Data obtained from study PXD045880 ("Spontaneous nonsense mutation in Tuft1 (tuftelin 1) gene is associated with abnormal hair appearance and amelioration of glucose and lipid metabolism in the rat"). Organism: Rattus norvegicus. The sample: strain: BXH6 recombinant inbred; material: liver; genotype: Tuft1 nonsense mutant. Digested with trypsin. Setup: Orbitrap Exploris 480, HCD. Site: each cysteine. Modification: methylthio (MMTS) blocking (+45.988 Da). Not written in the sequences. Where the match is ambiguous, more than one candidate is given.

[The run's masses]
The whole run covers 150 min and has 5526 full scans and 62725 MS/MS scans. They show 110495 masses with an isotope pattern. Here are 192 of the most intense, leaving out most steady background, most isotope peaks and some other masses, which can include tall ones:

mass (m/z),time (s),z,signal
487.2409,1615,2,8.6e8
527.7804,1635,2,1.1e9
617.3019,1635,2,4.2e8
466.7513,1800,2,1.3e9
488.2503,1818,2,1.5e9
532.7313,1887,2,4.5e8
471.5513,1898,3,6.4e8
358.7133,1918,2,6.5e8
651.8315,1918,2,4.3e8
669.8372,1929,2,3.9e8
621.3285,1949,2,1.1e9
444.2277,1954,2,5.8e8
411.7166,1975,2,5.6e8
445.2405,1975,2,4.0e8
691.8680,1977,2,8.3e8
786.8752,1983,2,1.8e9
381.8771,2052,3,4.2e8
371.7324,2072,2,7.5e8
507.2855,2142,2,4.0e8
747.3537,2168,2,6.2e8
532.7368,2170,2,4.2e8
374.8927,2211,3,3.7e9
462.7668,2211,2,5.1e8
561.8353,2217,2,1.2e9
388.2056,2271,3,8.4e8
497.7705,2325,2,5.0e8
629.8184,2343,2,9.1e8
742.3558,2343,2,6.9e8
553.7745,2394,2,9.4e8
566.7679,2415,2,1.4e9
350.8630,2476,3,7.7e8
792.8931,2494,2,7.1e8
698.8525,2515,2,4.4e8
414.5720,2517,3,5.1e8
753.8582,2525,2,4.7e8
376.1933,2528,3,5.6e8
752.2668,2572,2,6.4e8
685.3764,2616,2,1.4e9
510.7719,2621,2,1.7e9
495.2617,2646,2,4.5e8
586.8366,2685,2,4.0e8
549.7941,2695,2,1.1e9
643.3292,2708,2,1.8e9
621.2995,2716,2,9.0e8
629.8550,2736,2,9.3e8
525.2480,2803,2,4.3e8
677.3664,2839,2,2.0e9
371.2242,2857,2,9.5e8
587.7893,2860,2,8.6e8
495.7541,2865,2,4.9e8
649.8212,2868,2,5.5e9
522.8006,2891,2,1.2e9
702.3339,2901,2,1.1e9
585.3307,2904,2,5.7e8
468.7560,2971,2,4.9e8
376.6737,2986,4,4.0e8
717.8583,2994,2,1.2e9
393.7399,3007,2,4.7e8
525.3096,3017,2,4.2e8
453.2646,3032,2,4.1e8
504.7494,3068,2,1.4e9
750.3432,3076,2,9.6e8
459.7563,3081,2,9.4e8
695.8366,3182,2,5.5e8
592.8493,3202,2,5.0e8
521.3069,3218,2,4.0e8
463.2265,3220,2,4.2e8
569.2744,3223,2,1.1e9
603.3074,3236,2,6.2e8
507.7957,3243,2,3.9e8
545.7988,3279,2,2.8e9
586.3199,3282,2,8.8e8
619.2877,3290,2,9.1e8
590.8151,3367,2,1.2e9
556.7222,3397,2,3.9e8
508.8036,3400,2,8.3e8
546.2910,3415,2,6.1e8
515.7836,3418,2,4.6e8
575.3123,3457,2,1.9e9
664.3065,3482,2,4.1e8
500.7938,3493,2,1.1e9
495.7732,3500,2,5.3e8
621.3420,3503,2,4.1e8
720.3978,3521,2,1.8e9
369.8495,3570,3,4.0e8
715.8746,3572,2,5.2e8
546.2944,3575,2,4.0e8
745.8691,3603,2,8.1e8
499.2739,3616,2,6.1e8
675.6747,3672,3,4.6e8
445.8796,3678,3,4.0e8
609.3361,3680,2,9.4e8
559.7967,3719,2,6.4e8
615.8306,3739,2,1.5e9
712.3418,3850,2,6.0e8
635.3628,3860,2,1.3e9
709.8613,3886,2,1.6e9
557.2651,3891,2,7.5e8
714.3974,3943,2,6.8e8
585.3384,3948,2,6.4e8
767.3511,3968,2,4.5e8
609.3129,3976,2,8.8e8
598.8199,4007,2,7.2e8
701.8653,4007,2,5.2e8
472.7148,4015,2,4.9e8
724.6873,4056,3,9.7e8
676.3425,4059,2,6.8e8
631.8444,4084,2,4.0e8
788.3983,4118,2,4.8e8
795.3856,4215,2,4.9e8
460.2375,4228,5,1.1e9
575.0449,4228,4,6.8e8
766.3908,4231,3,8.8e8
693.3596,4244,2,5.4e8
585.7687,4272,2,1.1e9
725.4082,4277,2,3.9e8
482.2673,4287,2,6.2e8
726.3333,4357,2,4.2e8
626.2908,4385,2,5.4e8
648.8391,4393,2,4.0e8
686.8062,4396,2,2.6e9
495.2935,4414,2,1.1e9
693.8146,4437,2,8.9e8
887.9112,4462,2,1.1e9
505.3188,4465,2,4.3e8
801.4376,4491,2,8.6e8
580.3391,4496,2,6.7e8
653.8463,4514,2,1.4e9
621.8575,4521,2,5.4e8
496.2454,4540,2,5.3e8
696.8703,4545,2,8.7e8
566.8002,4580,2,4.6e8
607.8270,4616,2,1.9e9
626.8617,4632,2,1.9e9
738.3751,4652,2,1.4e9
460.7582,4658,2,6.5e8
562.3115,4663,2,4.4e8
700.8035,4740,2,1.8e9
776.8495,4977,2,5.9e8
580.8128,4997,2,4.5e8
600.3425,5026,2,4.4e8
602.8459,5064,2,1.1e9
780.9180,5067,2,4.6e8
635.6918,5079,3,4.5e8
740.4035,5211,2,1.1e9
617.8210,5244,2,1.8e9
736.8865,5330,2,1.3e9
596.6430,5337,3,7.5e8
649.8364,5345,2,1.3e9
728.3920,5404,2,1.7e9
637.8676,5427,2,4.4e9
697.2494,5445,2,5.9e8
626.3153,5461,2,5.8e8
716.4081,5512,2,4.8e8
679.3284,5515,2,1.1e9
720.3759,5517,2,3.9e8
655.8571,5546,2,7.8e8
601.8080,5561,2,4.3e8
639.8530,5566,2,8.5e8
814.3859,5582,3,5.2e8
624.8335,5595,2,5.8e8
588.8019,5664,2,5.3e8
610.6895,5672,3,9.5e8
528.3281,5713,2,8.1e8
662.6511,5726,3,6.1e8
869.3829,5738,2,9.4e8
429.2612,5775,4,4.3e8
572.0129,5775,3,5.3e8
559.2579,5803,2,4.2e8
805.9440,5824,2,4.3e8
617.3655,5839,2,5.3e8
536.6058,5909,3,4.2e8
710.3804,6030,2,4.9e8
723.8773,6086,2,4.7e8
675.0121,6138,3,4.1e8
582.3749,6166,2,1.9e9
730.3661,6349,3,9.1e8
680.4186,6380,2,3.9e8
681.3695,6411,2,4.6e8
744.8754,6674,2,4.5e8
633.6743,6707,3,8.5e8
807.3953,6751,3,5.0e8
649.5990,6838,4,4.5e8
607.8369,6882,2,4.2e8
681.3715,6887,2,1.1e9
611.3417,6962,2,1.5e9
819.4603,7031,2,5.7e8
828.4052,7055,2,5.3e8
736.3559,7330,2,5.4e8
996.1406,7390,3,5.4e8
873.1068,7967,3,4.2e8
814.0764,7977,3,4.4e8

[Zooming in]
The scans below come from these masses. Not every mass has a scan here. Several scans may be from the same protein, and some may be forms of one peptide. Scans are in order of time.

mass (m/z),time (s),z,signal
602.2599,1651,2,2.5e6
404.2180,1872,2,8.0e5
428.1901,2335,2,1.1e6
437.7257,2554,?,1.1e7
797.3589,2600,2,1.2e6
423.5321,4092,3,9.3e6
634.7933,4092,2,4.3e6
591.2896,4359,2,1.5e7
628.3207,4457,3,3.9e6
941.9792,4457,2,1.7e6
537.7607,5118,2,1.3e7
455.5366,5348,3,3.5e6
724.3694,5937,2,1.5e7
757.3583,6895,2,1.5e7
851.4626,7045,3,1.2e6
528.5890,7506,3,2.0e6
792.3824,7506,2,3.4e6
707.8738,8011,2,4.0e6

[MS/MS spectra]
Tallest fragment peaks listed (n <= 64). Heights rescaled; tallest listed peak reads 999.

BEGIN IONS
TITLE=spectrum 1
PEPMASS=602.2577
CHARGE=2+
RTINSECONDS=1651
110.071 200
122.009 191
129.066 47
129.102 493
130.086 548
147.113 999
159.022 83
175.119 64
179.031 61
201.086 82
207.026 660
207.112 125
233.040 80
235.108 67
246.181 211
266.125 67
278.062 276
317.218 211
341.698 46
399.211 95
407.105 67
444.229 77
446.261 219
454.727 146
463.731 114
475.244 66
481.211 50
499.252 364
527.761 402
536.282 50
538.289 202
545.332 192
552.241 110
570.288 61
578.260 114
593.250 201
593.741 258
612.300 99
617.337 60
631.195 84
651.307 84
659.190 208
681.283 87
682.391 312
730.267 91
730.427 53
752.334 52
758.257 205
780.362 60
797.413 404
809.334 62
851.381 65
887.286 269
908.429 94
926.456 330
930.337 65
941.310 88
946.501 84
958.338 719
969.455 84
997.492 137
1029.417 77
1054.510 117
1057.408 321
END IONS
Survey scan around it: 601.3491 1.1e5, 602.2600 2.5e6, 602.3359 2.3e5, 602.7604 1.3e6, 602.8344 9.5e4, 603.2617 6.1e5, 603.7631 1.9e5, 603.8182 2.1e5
Hits:
- CGAEDHVEAVK	0.90
What each peak is: 147.113 is y1, 958.338 is b9, 207.026 is b2, 130.086 is y1-NH3, 129.102 is y1-H2O, 797.413 is y7, 527.761 is y10++, 499.252 is y9++, 926.456 is y8, 1057.408 is b10, 682.391 is y6, 278.062 is b3, 593.741 is parent-NH3++, 446.261 is y4, 246.181 is y2, 317.218 is y3, 659.190 is b6, 758.257 is b7, 593.250 is parent-H2O++, 110.071 is immonium H, 545.332 is y5, 122.009 is a1, 454.727 is y8-H2O++, 997.492 is y9, 1054.510 is y10, 463.731 is y8++, 399.211 is y7++, 730.267 is a7, 631.195 is a6, 201.086 is internal AE, 1029.417 is a10, 407.105 is b4, 179.031 is a2, 129.066 is internal GA, 341.698 is y6++

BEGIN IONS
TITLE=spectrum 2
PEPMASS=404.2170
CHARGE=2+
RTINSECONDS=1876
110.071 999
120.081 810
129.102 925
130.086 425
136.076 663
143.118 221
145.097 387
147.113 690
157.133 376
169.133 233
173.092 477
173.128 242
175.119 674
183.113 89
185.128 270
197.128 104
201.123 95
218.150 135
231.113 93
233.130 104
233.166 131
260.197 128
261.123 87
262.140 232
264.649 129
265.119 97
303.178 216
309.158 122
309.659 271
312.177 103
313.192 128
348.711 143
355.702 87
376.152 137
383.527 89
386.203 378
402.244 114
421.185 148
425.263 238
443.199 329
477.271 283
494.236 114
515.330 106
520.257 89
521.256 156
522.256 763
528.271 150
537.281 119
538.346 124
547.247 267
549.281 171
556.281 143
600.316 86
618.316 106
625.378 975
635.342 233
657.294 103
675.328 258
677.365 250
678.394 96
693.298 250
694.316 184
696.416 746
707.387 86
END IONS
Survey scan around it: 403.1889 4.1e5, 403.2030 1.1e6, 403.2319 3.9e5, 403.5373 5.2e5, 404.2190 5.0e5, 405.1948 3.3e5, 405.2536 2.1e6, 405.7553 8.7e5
Hits:
- TAIPYDK	0.90
What each peak is: 129.102 is y1-H2O, 522.256 is y4, 147.113 is y1, 136.076 is immonium Y, 173.092 is b2, 130.086 is y1-NH3, 145.097 is a2, 309.659 is y5-NH3++, 635.342 is y5, 262.140 is y2, 376.152 is internal PYD, 618.316 is y5-NH3

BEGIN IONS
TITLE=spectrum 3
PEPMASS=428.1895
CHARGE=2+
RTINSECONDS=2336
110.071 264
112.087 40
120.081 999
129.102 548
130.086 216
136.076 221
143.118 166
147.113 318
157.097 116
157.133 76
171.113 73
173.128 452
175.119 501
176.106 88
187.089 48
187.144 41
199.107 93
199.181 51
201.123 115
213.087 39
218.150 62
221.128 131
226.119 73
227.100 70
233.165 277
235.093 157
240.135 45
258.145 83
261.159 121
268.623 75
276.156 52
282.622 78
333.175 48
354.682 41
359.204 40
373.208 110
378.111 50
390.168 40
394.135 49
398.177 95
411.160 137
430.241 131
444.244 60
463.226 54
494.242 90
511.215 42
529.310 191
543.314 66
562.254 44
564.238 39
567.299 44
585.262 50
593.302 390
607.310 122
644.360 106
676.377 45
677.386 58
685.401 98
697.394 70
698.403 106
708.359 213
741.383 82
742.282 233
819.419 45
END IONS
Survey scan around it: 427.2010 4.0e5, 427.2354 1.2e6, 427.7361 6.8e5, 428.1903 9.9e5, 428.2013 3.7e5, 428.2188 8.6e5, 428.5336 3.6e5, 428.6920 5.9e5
Hits:
- LCGPYEK	0.95
What each peak is: 129.102 is y1-H2O, 593.302 is y5, 147.113 is y1, 742.282 is y6, 136.076 is immonium Y, 130.086 is y1-NH3, 235.093 is a2, 258.145 is y2-H2O, 276.156 is y2

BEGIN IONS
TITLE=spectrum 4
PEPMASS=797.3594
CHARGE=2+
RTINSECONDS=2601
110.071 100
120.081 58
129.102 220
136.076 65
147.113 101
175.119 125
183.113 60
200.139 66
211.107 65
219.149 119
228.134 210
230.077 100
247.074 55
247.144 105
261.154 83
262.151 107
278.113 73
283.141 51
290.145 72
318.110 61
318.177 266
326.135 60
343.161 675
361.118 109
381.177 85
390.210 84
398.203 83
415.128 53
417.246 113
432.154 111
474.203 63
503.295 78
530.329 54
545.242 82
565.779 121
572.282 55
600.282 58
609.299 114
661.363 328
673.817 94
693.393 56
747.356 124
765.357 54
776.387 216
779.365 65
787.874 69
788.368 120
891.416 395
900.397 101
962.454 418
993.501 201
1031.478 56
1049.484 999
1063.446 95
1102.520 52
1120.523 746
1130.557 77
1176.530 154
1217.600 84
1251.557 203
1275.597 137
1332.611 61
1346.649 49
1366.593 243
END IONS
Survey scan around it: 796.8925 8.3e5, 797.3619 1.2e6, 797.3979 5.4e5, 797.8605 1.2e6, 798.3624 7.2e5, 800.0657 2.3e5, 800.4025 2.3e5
Hits:
- LNDMASADDGTLQSR	0.99
What each peak is: 1049.484 is y10, 1120.523 is y11, 343.161 is b3, 962.454 is y9, 891.416 is y8, 661.363 is y6, 1366.593 is y13, 776.387 is y7, 228.134 is b2, 1251.557 is y12, 175.119 is y1, 432.154 is internal NDMA, 361.118 is internal NDM, 262.151 is y2, 230.077 is internal ND, 390.210 is y3, 545.242 is b5, 503.295 is y4, 200.139 is a2, 211.107 is b2-NH3, 474.203 is b4, 318.110 is internal DMA, 326.135 is b3-NH3, 1031.478 is y10-H2O, 247.074 is internal DM, 1102.520 is y11-H2O

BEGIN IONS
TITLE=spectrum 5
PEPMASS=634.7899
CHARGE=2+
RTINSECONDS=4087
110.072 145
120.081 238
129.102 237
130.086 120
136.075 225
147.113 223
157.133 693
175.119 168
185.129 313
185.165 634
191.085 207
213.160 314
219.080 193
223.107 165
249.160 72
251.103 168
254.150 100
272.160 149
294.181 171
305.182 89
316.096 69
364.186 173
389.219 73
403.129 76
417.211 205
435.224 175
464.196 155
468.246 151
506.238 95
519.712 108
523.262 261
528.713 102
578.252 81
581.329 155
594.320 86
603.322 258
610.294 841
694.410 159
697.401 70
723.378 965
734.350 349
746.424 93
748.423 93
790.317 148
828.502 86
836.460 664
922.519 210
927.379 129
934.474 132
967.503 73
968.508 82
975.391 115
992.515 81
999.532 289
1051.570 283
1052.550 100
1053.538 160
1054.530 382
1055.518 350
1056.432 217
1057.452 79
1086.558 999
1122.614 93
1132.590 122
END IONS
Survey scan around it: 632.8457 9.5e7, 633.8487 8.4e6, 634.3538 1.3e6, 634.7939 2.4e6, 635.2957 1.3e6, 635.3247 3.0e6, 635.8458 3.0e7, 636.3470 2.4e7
Hits:
- LVEHFCAEFK	0.90
What each peak is: 185.165 is a2, 213.160 is b2, 120.081 is immonium F, 129.102 is y1-H2O, 147.113 is y1, 1056.432 is y8, 294.181 is y2, 464.196 is y7++, 790.317 is y6, 110.072 is immonium H, 927.379 is y7, 130.086 is y1-NH3, 975.391 is b8, 519.712 is y8-H2O++, 528.713 is y8++, 578.252 is y9++

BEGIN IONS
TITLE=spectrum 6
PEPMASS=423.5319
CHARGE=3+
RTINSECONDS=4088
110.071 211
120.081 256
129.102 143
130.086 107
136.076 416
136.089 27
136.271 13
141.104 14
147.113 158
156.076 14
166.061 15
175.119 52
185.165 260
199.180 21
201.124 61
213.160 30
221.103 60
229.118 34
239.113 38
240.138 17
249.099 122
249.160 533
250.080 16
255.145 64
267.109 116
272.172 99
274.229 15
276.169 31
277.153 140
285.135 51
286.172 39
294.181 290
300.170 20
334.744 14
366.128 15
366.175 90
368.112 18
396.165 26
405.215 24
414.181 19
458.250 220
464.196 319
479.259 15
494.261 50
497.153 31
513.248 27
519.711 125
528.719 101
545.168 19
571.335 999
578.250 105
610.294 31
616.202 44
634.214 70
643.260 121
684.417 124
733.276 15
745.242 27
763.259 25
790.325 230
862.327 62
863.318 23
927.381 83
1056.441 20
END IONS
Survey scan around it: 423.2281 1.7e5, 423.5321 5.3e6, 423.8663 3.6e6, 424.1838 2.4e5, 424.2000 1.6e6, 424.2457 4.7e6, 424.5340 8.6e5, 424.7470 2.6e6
Same neutral mass as scan 5, in a different charge state and at about the same time. Shared peaks include scan 5's y1, y2, y6, y7, y7++, y8, y8++ and y9++.
Hits:
- LVEHFCAEFK	0.99
What each peak is: 464.196 is y7++, 294.181 is y2, 185.165 is a2, 120.081 is immonium F, 790.325 is y6, 110.071 is immonium H, 147.113 is y1, 129.102 is y1-H2O, 277.153 is y2-NH3, 519.711 is y8-H2O++, 249.099 is internal EH-H2O, 643.260 is y5, 267.109 is internal EH, 130.086 is y1-NH3, 578.250 is y9++, 528.719 is y8++, 366.175 is internal VEH, 927.381 is y7, 201.124 is internal VE-CO, 285.135 is internal HF, 494.261 is y4, 239.113 is internal EH-CO, 229.118 is internal VE, 276.169 is y2-H2O, 497.153 is internal FCAE, 213.160 is b2, 513.248 is internal VEHF, 405.215 is y3-H2O, 1056.441 is y8, 368.112 is internal FCA, 240.138 is b4++, 479.259 is b4

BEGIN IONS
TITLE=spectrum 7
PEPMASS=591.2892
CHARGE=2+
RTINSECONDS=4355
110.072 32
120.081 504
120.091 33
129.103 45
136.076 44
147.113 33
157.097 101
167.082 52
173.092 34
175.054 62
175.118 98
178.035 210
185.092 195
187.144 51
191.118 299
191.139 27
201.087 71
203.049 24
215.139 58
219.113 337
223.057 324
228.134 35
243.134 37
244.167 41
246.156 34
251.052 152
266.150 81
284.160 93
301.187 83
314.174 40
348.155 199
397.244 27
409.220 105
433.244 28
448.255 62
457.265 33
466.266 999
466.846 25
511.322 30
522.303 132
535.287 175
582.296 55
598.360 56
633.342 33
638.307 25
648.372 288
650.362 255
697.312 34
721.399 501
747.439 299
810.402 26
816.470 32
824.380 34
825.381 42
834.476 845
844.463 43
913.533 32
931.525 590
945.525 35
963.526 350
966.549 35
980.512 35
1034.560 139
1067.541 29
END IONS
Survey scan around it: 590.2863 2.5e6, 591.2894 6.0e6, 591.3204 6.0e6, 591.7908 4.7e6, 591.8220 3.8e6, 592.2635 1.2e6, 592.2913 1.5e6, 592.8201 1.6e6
Hits:
- CTPSVISFGPK	0.99
What each peak is: 466.266 is y9++, 834.476 is y8, 931.525 is y9, 120.081 is immonium F, 223.057 is a2, 747.439 is y7, 648.372 is y6, 185.092 is internal PS, 535.287 is y5, 251.052 is b2, 157.097 is internal PS-CO, 284.160 is y3-NH3, 301.187 is y3, 448.255 is y4, 167.082 is internal PS-H2O, 129.103 is y1-H2O, 244.167 is y2, 457.265 is y9-H2O++, 147.113 is y1, 397.244 is internal PSVI
Probably co-isolated: FAELAQIYAR [z=2] - 175.118 is y1, 219.113 is b2, 246.156 is y2, 348.155 is b3, 409.220 is y3, 522.303 is y4, 650.362 is y5, 721.399 is y6, 963.526 is y8, 1034.560 is y9

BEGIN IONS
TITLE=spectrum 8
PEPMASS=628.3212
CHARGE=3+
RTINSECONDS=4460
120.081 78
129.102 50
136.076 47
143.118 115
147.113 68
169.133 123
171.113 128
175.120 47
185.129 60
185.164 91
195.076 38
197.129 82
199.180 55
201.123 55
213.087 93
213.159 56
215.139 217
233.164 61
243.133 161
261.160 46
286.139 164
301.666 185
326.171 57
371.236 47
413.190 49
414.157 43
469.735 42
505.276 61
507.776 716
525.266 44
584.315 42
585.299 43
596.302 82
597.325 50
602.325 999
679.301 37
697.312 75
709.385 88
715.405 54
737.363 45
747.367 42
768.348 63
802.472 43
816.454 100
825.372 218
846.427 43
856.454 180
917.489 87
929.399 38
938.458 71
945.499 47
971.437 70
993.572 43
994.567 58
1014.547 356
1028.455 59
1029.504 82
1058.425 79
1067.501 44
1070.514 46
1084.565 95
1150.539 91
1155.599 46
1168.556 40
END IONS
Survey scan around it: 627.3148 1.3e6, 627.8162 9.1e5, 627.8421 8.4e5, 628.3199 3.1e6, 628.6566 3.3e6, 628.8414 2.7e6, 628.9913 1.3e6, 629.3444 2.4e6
Hits:
- NPSDPSVAGLETIPTATGR	0.98
What each peak is: 602.325 is y6, 825.372 is b9, 301.666 is y6++, 816.454 is y8, 1150.539 is b12-H2O, 697.312 is b7, 938.458 is b10, 768.348 is b8, 505.276 is y5, 715.405 is y7, 175.120 is y1, 945.499 is y9, 1067.501 is b11, 414.157 is b4, 585.299 is y6-NH3, 584.315 is y6-H2O, 1168.556 is b12, 195.076 is b2-NH3, 679.301 is b7-H2O
Probably co-isolated: VADIFLASQYK [z=2] - 147.113 is y1, 171.113 is b2, 286.139 is b3, 525.266 is y4, 596.302 is y5, 709.385 is y6, 856.454 is y7, 1084.565 is y9, 1155.599 is y10

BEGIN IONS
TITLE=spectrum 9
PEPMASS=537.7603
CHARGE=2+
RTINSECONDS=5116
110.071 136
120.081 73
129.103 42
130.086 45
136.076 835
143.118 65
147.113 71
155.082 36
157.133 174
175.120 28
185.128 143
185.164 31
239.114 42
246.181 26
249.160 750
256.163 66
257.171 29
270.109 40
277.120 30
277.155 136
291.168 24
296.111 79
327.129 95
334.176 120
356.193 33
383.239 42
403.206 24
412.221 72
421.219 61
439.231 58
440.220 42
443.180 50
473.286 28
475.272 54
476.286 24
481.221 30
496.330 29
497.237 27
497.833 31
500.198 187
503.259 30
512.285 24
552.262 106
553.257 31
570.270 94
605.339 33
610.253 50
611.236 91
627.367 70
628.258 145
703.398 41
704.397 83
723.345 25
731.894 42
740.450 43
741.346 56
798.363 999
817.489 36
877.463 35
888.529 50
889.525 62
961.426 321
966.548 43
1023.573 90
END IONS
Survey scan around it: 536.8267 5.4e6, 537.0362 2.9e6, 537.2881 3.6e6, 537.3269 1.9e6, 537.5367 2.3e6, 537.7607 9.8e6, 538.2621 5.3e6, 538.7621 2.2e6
Hits:
- LYGIQGFCK	0.99
What each peak is: 798.363 is y7, 136.076 is immonium Y, 249.160 is a2, 961.426 is y8, 500.198 is y4, 628.258 is y5, 277.155 is b2, 334.176 is b3, 611.236 is y5-NH3, 296.111 is y2, 120.081 is immonium F, 147.113 is y1, 741.346 is y6, 443.180 is y3, 130.086 is y1-NH3, 129.103 is y1-H2O, 356.193 is internal GIQG, 481.221 is y8++

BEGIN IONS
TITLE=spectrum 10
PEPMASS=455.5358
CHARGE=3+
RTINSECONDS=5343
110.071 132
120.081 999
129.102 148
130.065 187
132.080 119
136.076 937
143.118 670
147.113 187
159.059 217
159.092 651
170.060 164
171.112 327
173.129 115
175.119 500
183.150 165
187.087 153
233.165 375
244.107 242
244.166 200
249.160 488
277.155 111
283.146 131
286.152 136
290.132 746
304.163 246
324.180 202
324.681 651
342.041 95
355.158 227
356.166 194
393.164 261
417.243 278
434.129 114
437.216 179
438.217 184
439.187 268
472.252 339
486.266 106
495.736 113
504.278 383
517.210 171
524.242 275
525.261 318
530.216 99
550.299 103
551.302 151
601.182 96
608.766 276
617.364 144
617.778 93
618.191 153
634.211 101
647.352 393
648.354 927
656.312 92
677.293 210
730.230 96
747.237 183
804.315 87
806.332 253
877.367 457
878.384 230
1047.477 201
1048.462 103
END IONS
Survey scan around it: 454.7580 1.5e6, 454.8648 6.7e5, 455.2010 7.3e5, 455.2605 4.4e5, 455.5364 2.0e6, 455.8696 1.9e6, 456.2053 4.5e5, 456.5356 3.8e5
Hits:
- MWGLAEFHCPK	0.98
What each peak is: 120.081 is immonium F, 290.132 is a2, 159.092 is immonium W, 877.367 is y7, 608.766 is y10-NH3++, 524.242 is y9++, 439.187 is y7++, 393.164 is y3, 806.332 is y6, 677.293 is y5, 1047.477 is y9, 244.166 is y2, 147.113 is y1, 129.102 is y1-H2O, 110.071 is immonium H, 434.129 is internal FHC, 495.736 is y8++, 530.216 is y4

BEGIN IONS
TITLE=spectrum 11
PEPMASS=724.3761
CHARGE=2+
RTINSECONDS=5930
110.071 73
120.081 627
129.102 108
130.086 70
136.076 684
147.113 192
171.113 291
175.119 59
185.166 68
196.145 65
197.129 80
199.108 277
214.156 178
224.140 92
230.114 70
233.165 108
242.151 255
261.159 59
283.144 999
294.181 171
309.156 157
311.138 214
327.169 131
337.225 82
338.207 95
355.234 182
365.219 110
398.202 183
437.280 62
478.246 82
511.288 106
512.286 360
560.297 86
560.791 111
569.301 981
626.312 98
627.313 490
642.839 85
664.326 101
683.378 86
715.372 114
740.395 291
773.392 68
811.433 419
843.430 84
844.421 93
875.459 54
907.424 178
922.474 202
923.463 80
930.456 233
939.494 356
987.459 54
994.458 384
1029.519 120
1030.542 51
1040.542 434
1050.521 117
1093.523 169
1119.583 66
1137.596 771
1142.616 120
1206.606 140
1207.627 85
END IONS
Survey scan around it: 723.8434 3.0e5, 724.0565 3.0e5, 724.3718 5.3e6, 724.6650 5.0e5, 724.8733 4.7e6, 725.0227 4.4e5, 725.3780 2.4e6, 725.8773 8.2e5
Hits:
- QLLVSGWWGM[Oxidation]VR	0.90
What each peak is: 994.458 is y8, 242.151 is b2, 930.456 is y8-CH4SO, 355.234 is b3, 907.424 is y7, 214.156 is a2, 1093.523 is y9, 1206.606 is y10, 1142.616 is y10-CH4SO, 715.372 is parent-H2O++, 664.326 is y5, 338.207 is b3-NH3, 224.140 is b2-H2O, 843.430 is y7-CH4SO, 478.246 is y4, 337.225 is b3-H2O, 437.280 is b4-NH3, 175.119 is y1

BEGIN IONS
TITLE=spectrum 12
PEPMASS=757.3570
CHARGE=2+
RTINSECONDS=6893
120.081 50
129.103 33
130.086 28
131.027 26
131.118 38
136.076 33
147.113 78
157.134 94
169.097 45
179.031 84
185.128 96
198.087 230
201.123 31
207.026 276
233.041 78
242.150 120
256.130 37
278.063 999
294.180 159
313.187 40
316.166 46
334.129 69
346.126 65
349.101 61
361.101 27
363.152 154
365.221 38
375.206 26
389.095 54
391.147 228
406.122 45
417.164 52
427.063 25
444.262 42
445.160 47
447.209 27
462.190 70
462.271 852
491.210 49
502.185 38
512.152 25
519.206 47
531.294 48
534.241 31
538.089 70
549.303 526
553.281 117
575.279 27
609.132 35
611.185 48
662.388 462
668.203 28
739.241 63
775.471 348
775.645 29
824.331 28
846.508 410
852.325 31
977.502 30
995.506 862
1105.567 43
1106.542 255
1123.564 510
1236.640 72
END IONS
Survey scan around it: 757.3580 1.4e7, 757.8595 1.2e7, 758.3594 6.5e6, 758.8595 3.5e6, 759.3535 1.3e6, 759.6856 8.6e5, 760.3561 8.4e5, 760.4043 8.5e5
Hits:
- GCALQCAILSPAFK	0.99
What each peak is: 278.063 is b3, 995.506 is y9, 462.271 is y4, 549.303 is y5, 1123.564 is y10, 662.388 is y6, 846.508 is y8, 775.471 is y7, 207.026 is b2, 1106.542 is y10-NH3, 391.147 is b4, 294.180 is y2, 363.152 is a4, 242.150 is internal LQ, 553.281 is y10-H2O++, 185.128 is internal AL, 157.134 is internal AL-CO, 179.031 is a2, 147.113 is y1, 1236.640 is y11, 739.241 is b7, 349.101 is internal QCA, 120.081 is immonium F, 491.210 is a5, 531.294 is y5-H2O, 519.206 is b5, 316.166 is internal PAF, 169.097 is internal PA, 444.262 is y4-H2O, 313.187 is internal ALQ, 365.221 is y3, 256.130 is internal SPA, 129.103 is y1-H2O, 852.325 is b8, 201.123 is internal LS, 977.502 is y9-H2O, 824.331 is a8, 668.203 is b6, 130.086 is y1-NH3, 447.209 is internal CAIL

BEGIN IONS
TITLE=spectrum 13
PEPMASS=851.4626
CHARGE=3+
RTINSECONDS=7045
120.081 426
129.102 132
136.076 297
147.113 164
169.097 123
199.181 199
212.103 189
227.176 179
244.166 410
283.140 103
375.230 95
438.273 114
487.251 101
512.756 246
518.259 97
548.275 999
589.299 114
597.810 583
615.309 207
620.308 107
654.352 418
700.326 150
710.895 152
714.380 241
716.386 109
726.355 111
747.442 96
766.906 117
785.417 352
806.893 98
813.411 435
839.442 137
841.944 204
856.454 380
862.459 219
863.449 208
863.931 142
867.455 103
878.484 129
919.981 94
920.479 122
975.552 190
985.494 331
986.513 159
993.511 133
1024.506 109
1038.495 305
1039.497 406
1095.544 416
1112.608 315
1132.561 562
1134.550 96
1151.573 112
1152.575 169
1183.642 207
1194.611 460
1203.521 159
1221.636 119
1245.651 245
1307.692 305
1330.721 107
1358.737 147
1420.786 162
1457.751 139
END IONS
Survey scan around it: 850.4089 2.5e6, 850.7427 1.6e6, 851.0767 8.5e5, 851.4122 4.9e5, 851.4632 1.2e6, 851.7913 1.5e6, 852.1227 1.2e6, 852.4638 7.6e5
Hits:
- RLEEGDLPNAVLLFEAAVQQDPK	0.90
What each peak is: 548.275 is b10++, 597.810 is b11++, 1132.561 is y10, 1194.611 is b11, 813.411 is b7, 120.081 is immonium F, 654.352 is b12++, 1095.544 is b10, 244.166 is y2, 856.454 is y8, 785.417 is y7, 985.494 is y9, 1307.692 is b12, 512.756 is b9++, 1245.651 is y11, 714.380 is y6, 615.309 is y5, 199.181 is internal LL-CO, 212.103 is internal PN, 227.176 is internal LL, 147.113 is y1, 1420.786 is b13, 710.895 is b13++, 700.326 is b6, 1358.737 is y12, 129.102 is y1-H2O, 920.479 is b17++ iso1, 589.299 is b11-NH3++, 1024.506 is b9, 283.140 is internal PNA, 487.251 is y4, 919.981 is b17++

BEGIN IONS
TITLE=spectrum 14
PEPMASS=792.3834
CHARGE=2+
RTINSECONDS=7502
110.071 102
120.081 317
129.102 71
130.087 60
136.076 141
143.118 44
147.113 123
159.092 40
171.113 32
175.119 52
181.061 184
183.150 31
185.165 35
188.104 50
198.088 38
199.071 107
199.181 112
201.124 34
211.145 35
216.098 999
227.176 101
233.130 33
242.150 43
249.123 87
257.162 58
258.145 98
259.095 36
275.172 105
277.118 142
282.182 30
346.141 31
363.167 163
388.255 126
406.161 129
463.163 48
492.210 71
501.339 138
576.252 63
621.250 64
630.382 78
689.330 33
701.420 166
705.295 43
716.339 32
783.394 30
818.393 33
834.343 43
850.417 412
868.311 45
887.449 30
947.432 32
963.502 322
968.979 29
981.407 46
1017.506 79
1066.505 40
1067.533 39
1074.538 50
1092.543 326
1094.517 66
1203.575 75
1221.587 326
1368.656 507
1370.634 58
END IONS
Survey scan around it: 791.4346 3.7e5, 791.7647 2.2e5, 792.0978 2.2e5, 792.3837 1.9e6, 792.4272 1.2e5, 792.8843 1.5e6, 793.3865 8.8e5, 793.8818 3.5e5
Hits:
- SQFEELCAELLQK	0.90
What each peak is: 216.098 is b2, 1368.656 is y11, 850.417 is y7, 1221.587 is y10, 1092.543 is y9, 963.502 is y8, 120.081 is immonium F, 701.420 is y6, 363.167 is b3, 277.118 is internal FE, 501.339 is y4, 406.161 is internal FEE, 388.255 is y3, 147.113 is y1, 199.181 is internal LL-CO, 199.071 is b2-NH3, 275.172 is y2, 227.176 is internal LL, 258.145 is y2-NH3, 249.123 is internal FE-CO, 630.382 is y5, 1203.575 is y10-H2O, 129.102 is y1-H2O, 492.210 is b4, 621.250 is b5, 130.087 is y1-NH3, 257.162 is y2-H2O, 1074.538 is y9-H2O, 188.104 is a2, 242.150 is internal LQ, 198.088 is b2-H2O, 259.095 is internal EE, 346.141 is b3-NH3

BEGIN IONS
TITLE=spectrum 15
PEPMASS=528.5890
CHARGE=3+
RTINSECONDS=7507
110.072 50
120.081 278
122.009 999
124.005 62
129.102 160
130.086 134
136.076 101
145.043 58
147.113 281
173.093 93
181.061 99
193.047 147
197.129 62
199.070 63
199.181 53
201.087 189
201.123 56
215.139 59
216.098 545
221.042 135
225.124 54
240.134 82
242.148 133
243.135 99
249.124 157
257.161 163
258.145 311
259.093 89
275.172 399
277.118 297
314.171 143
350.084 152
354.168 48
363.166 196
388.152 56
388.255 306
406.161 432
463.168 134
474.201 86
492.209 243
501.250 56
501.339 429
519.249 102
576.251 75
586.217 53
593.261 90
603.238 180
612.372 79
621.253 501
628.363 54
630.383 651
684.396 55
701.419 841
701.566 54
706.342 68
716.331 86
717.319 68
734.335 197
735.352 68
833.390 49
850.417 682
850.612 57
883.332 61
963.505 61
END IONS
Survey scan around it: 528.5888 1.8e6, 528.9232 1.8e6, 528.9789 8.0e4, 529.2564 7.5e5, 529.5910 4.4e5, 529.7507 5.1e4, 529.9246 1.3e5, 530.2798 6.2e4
Same neutral mass as scan 14, in a different charge state and at about the same time. Recurring here: that scan's y1, y2, y3, y4, y5, y6, y7 and y8.
Hits:
- SQFEELCAELLQK	0.99
What each peak is: 701.419 is y6, 850.417 is y7, 630.383 is y5, 216.098 is b2, 621.253 is b5, 406.161 is internal FEE, 501.339 is y4, 275.172 is y2, 258.145 is y2-NH3, 388.255 is y3, 277.118 is internal FE, 147.113 is y1, 120.081 is immonium F, 492.209 is b4, 734.335 is b6, 363.166 is b3, 201.087 is internal AE, 603.238 is b5-H2O, 257.161 is y2-H2O, 129.102 is y1-H2O, 249.124 is internal FE-CO, 350.084 is internal CAE, 193.047 is internal CA-CO, 314.171 is internal AEL, 221.042 is internal CA, 463.168 is internal ELCA, 130.086 is y1-NH3, 242.148 is internal LQ, 519.249 is internal FEEL, 243.135 is internal EL, 173.093 is internal AE-CO, 593.261 is a5, 259.093 is internal EE, 716.331 is b6-H2O, 474.201 is b4-H2O, 612.372 is y5-H2O, 706.342 is a6, 199.070 is b2-NH3, 963.505 is y8, 883.332 is b7, 215.139 is internal EL-CO, 388.152 is internal FEE-H2O, 684.396 is y6-NH3, 225.124 is internal EL-H2O, 833.390 is y7-NH3

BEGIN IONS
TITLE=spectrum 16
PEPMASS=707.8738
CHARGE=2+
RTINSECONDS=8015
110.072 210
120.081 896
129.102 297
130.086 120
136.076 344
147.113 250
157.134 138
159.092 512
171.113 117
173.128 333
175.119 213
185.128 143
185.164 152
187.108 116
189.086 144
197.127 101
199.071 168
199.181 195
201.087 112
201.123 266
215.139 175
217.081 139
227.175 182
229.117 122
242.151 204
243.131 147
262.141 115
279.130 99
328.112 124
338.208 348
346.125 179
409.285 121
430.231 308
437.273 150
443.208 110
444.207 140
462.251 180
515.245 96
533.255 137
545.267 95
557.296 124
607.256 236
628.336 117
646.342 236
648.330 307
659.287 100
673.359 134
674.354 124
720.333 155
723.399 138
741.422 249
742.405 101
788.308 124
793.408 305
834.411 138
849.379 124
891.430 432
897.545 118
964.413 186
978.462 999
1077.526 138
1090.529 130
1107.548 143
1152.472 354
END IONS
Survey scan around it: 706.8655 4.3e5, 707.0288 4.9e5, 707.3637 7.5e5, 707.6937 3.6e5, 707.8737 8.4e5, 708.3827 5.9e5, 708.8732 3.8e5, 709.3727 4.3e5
Hits:
- [Gln->pyro-Glu]-QLLVSGWWGMVR	0.99
What each peak is: 978.462 is y8, 159.092 is immonium W, 891.430 is y7, 338.208 is b3, 648.330 is y5, 175.119 is y1, 462.251 is y4, 437.273 is b4, 1077.526 is y9, 834.411 is y6, 197.127 is a2

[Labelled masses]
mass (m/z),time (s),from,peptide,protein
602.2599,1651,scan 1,CGAEDHVEAVK,Aarsd1
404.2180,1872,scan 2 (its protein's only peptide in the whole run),TAIPYDK,Cd302 (rests on one peptide)
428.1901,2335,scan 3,LCGPYEK,Hsph1
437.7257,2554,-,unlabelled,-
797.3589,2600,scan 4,LNDMASADDGTLQSR,Ranbp3
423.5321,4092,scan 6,LVEHFCAEFK,Hsph1
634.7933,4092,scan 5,LVEHFCAEFK,Hsph1
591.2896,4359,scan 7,CTPSVISFGPK,Hsph1
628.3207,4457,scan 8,NPSDPSVAGLETIPTATGR,Tm7sf2
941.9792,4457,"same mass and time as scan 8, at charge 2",NPSDPSVAGLETIPTATGR,Tm7sf2
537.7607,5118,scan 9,LYGIQGFCK,Grpel1
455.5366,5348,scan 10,MWGLAEFHCPK,"RCG31730, isoform CRA_b (A6JNL8)"
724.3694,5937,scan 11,QLLVSGWWGM[Oxidation]VR,Tm7sf2
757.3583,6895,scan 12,GCALQCAILSPAFK,Hsph1 (or a close relative)
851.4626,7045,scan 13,RLEEGDLPNAVLLFEAAVQQDPK,Pex5
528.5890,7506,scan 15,SQFEELCAELLQK,Hsph1
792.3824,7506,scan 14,SQFEELCAELLQK,Hsph1
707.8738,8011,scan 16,[Gln->pyro-Glu]-QLLVSGWWGMVR,Tm7sf2

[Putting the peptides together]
- Scans 3, 5, 6, 7, 12, 14 and 15: 5 peptides of Heat shock protein 105 kDa (Hsph1, Q66HA8). These scans cover residues 34-44, 240-249, 304-316, 375-388 and 650-656 of its 858 residues. 1 of the peptides could also come from a close relative.
- Scans 8, 11 and 16: 2 peptides of Delta(14)-sterol reductase TM7SF2 (Tm7sf2, A6HZC6). These scans cover residues 317-347 of its 418 residues.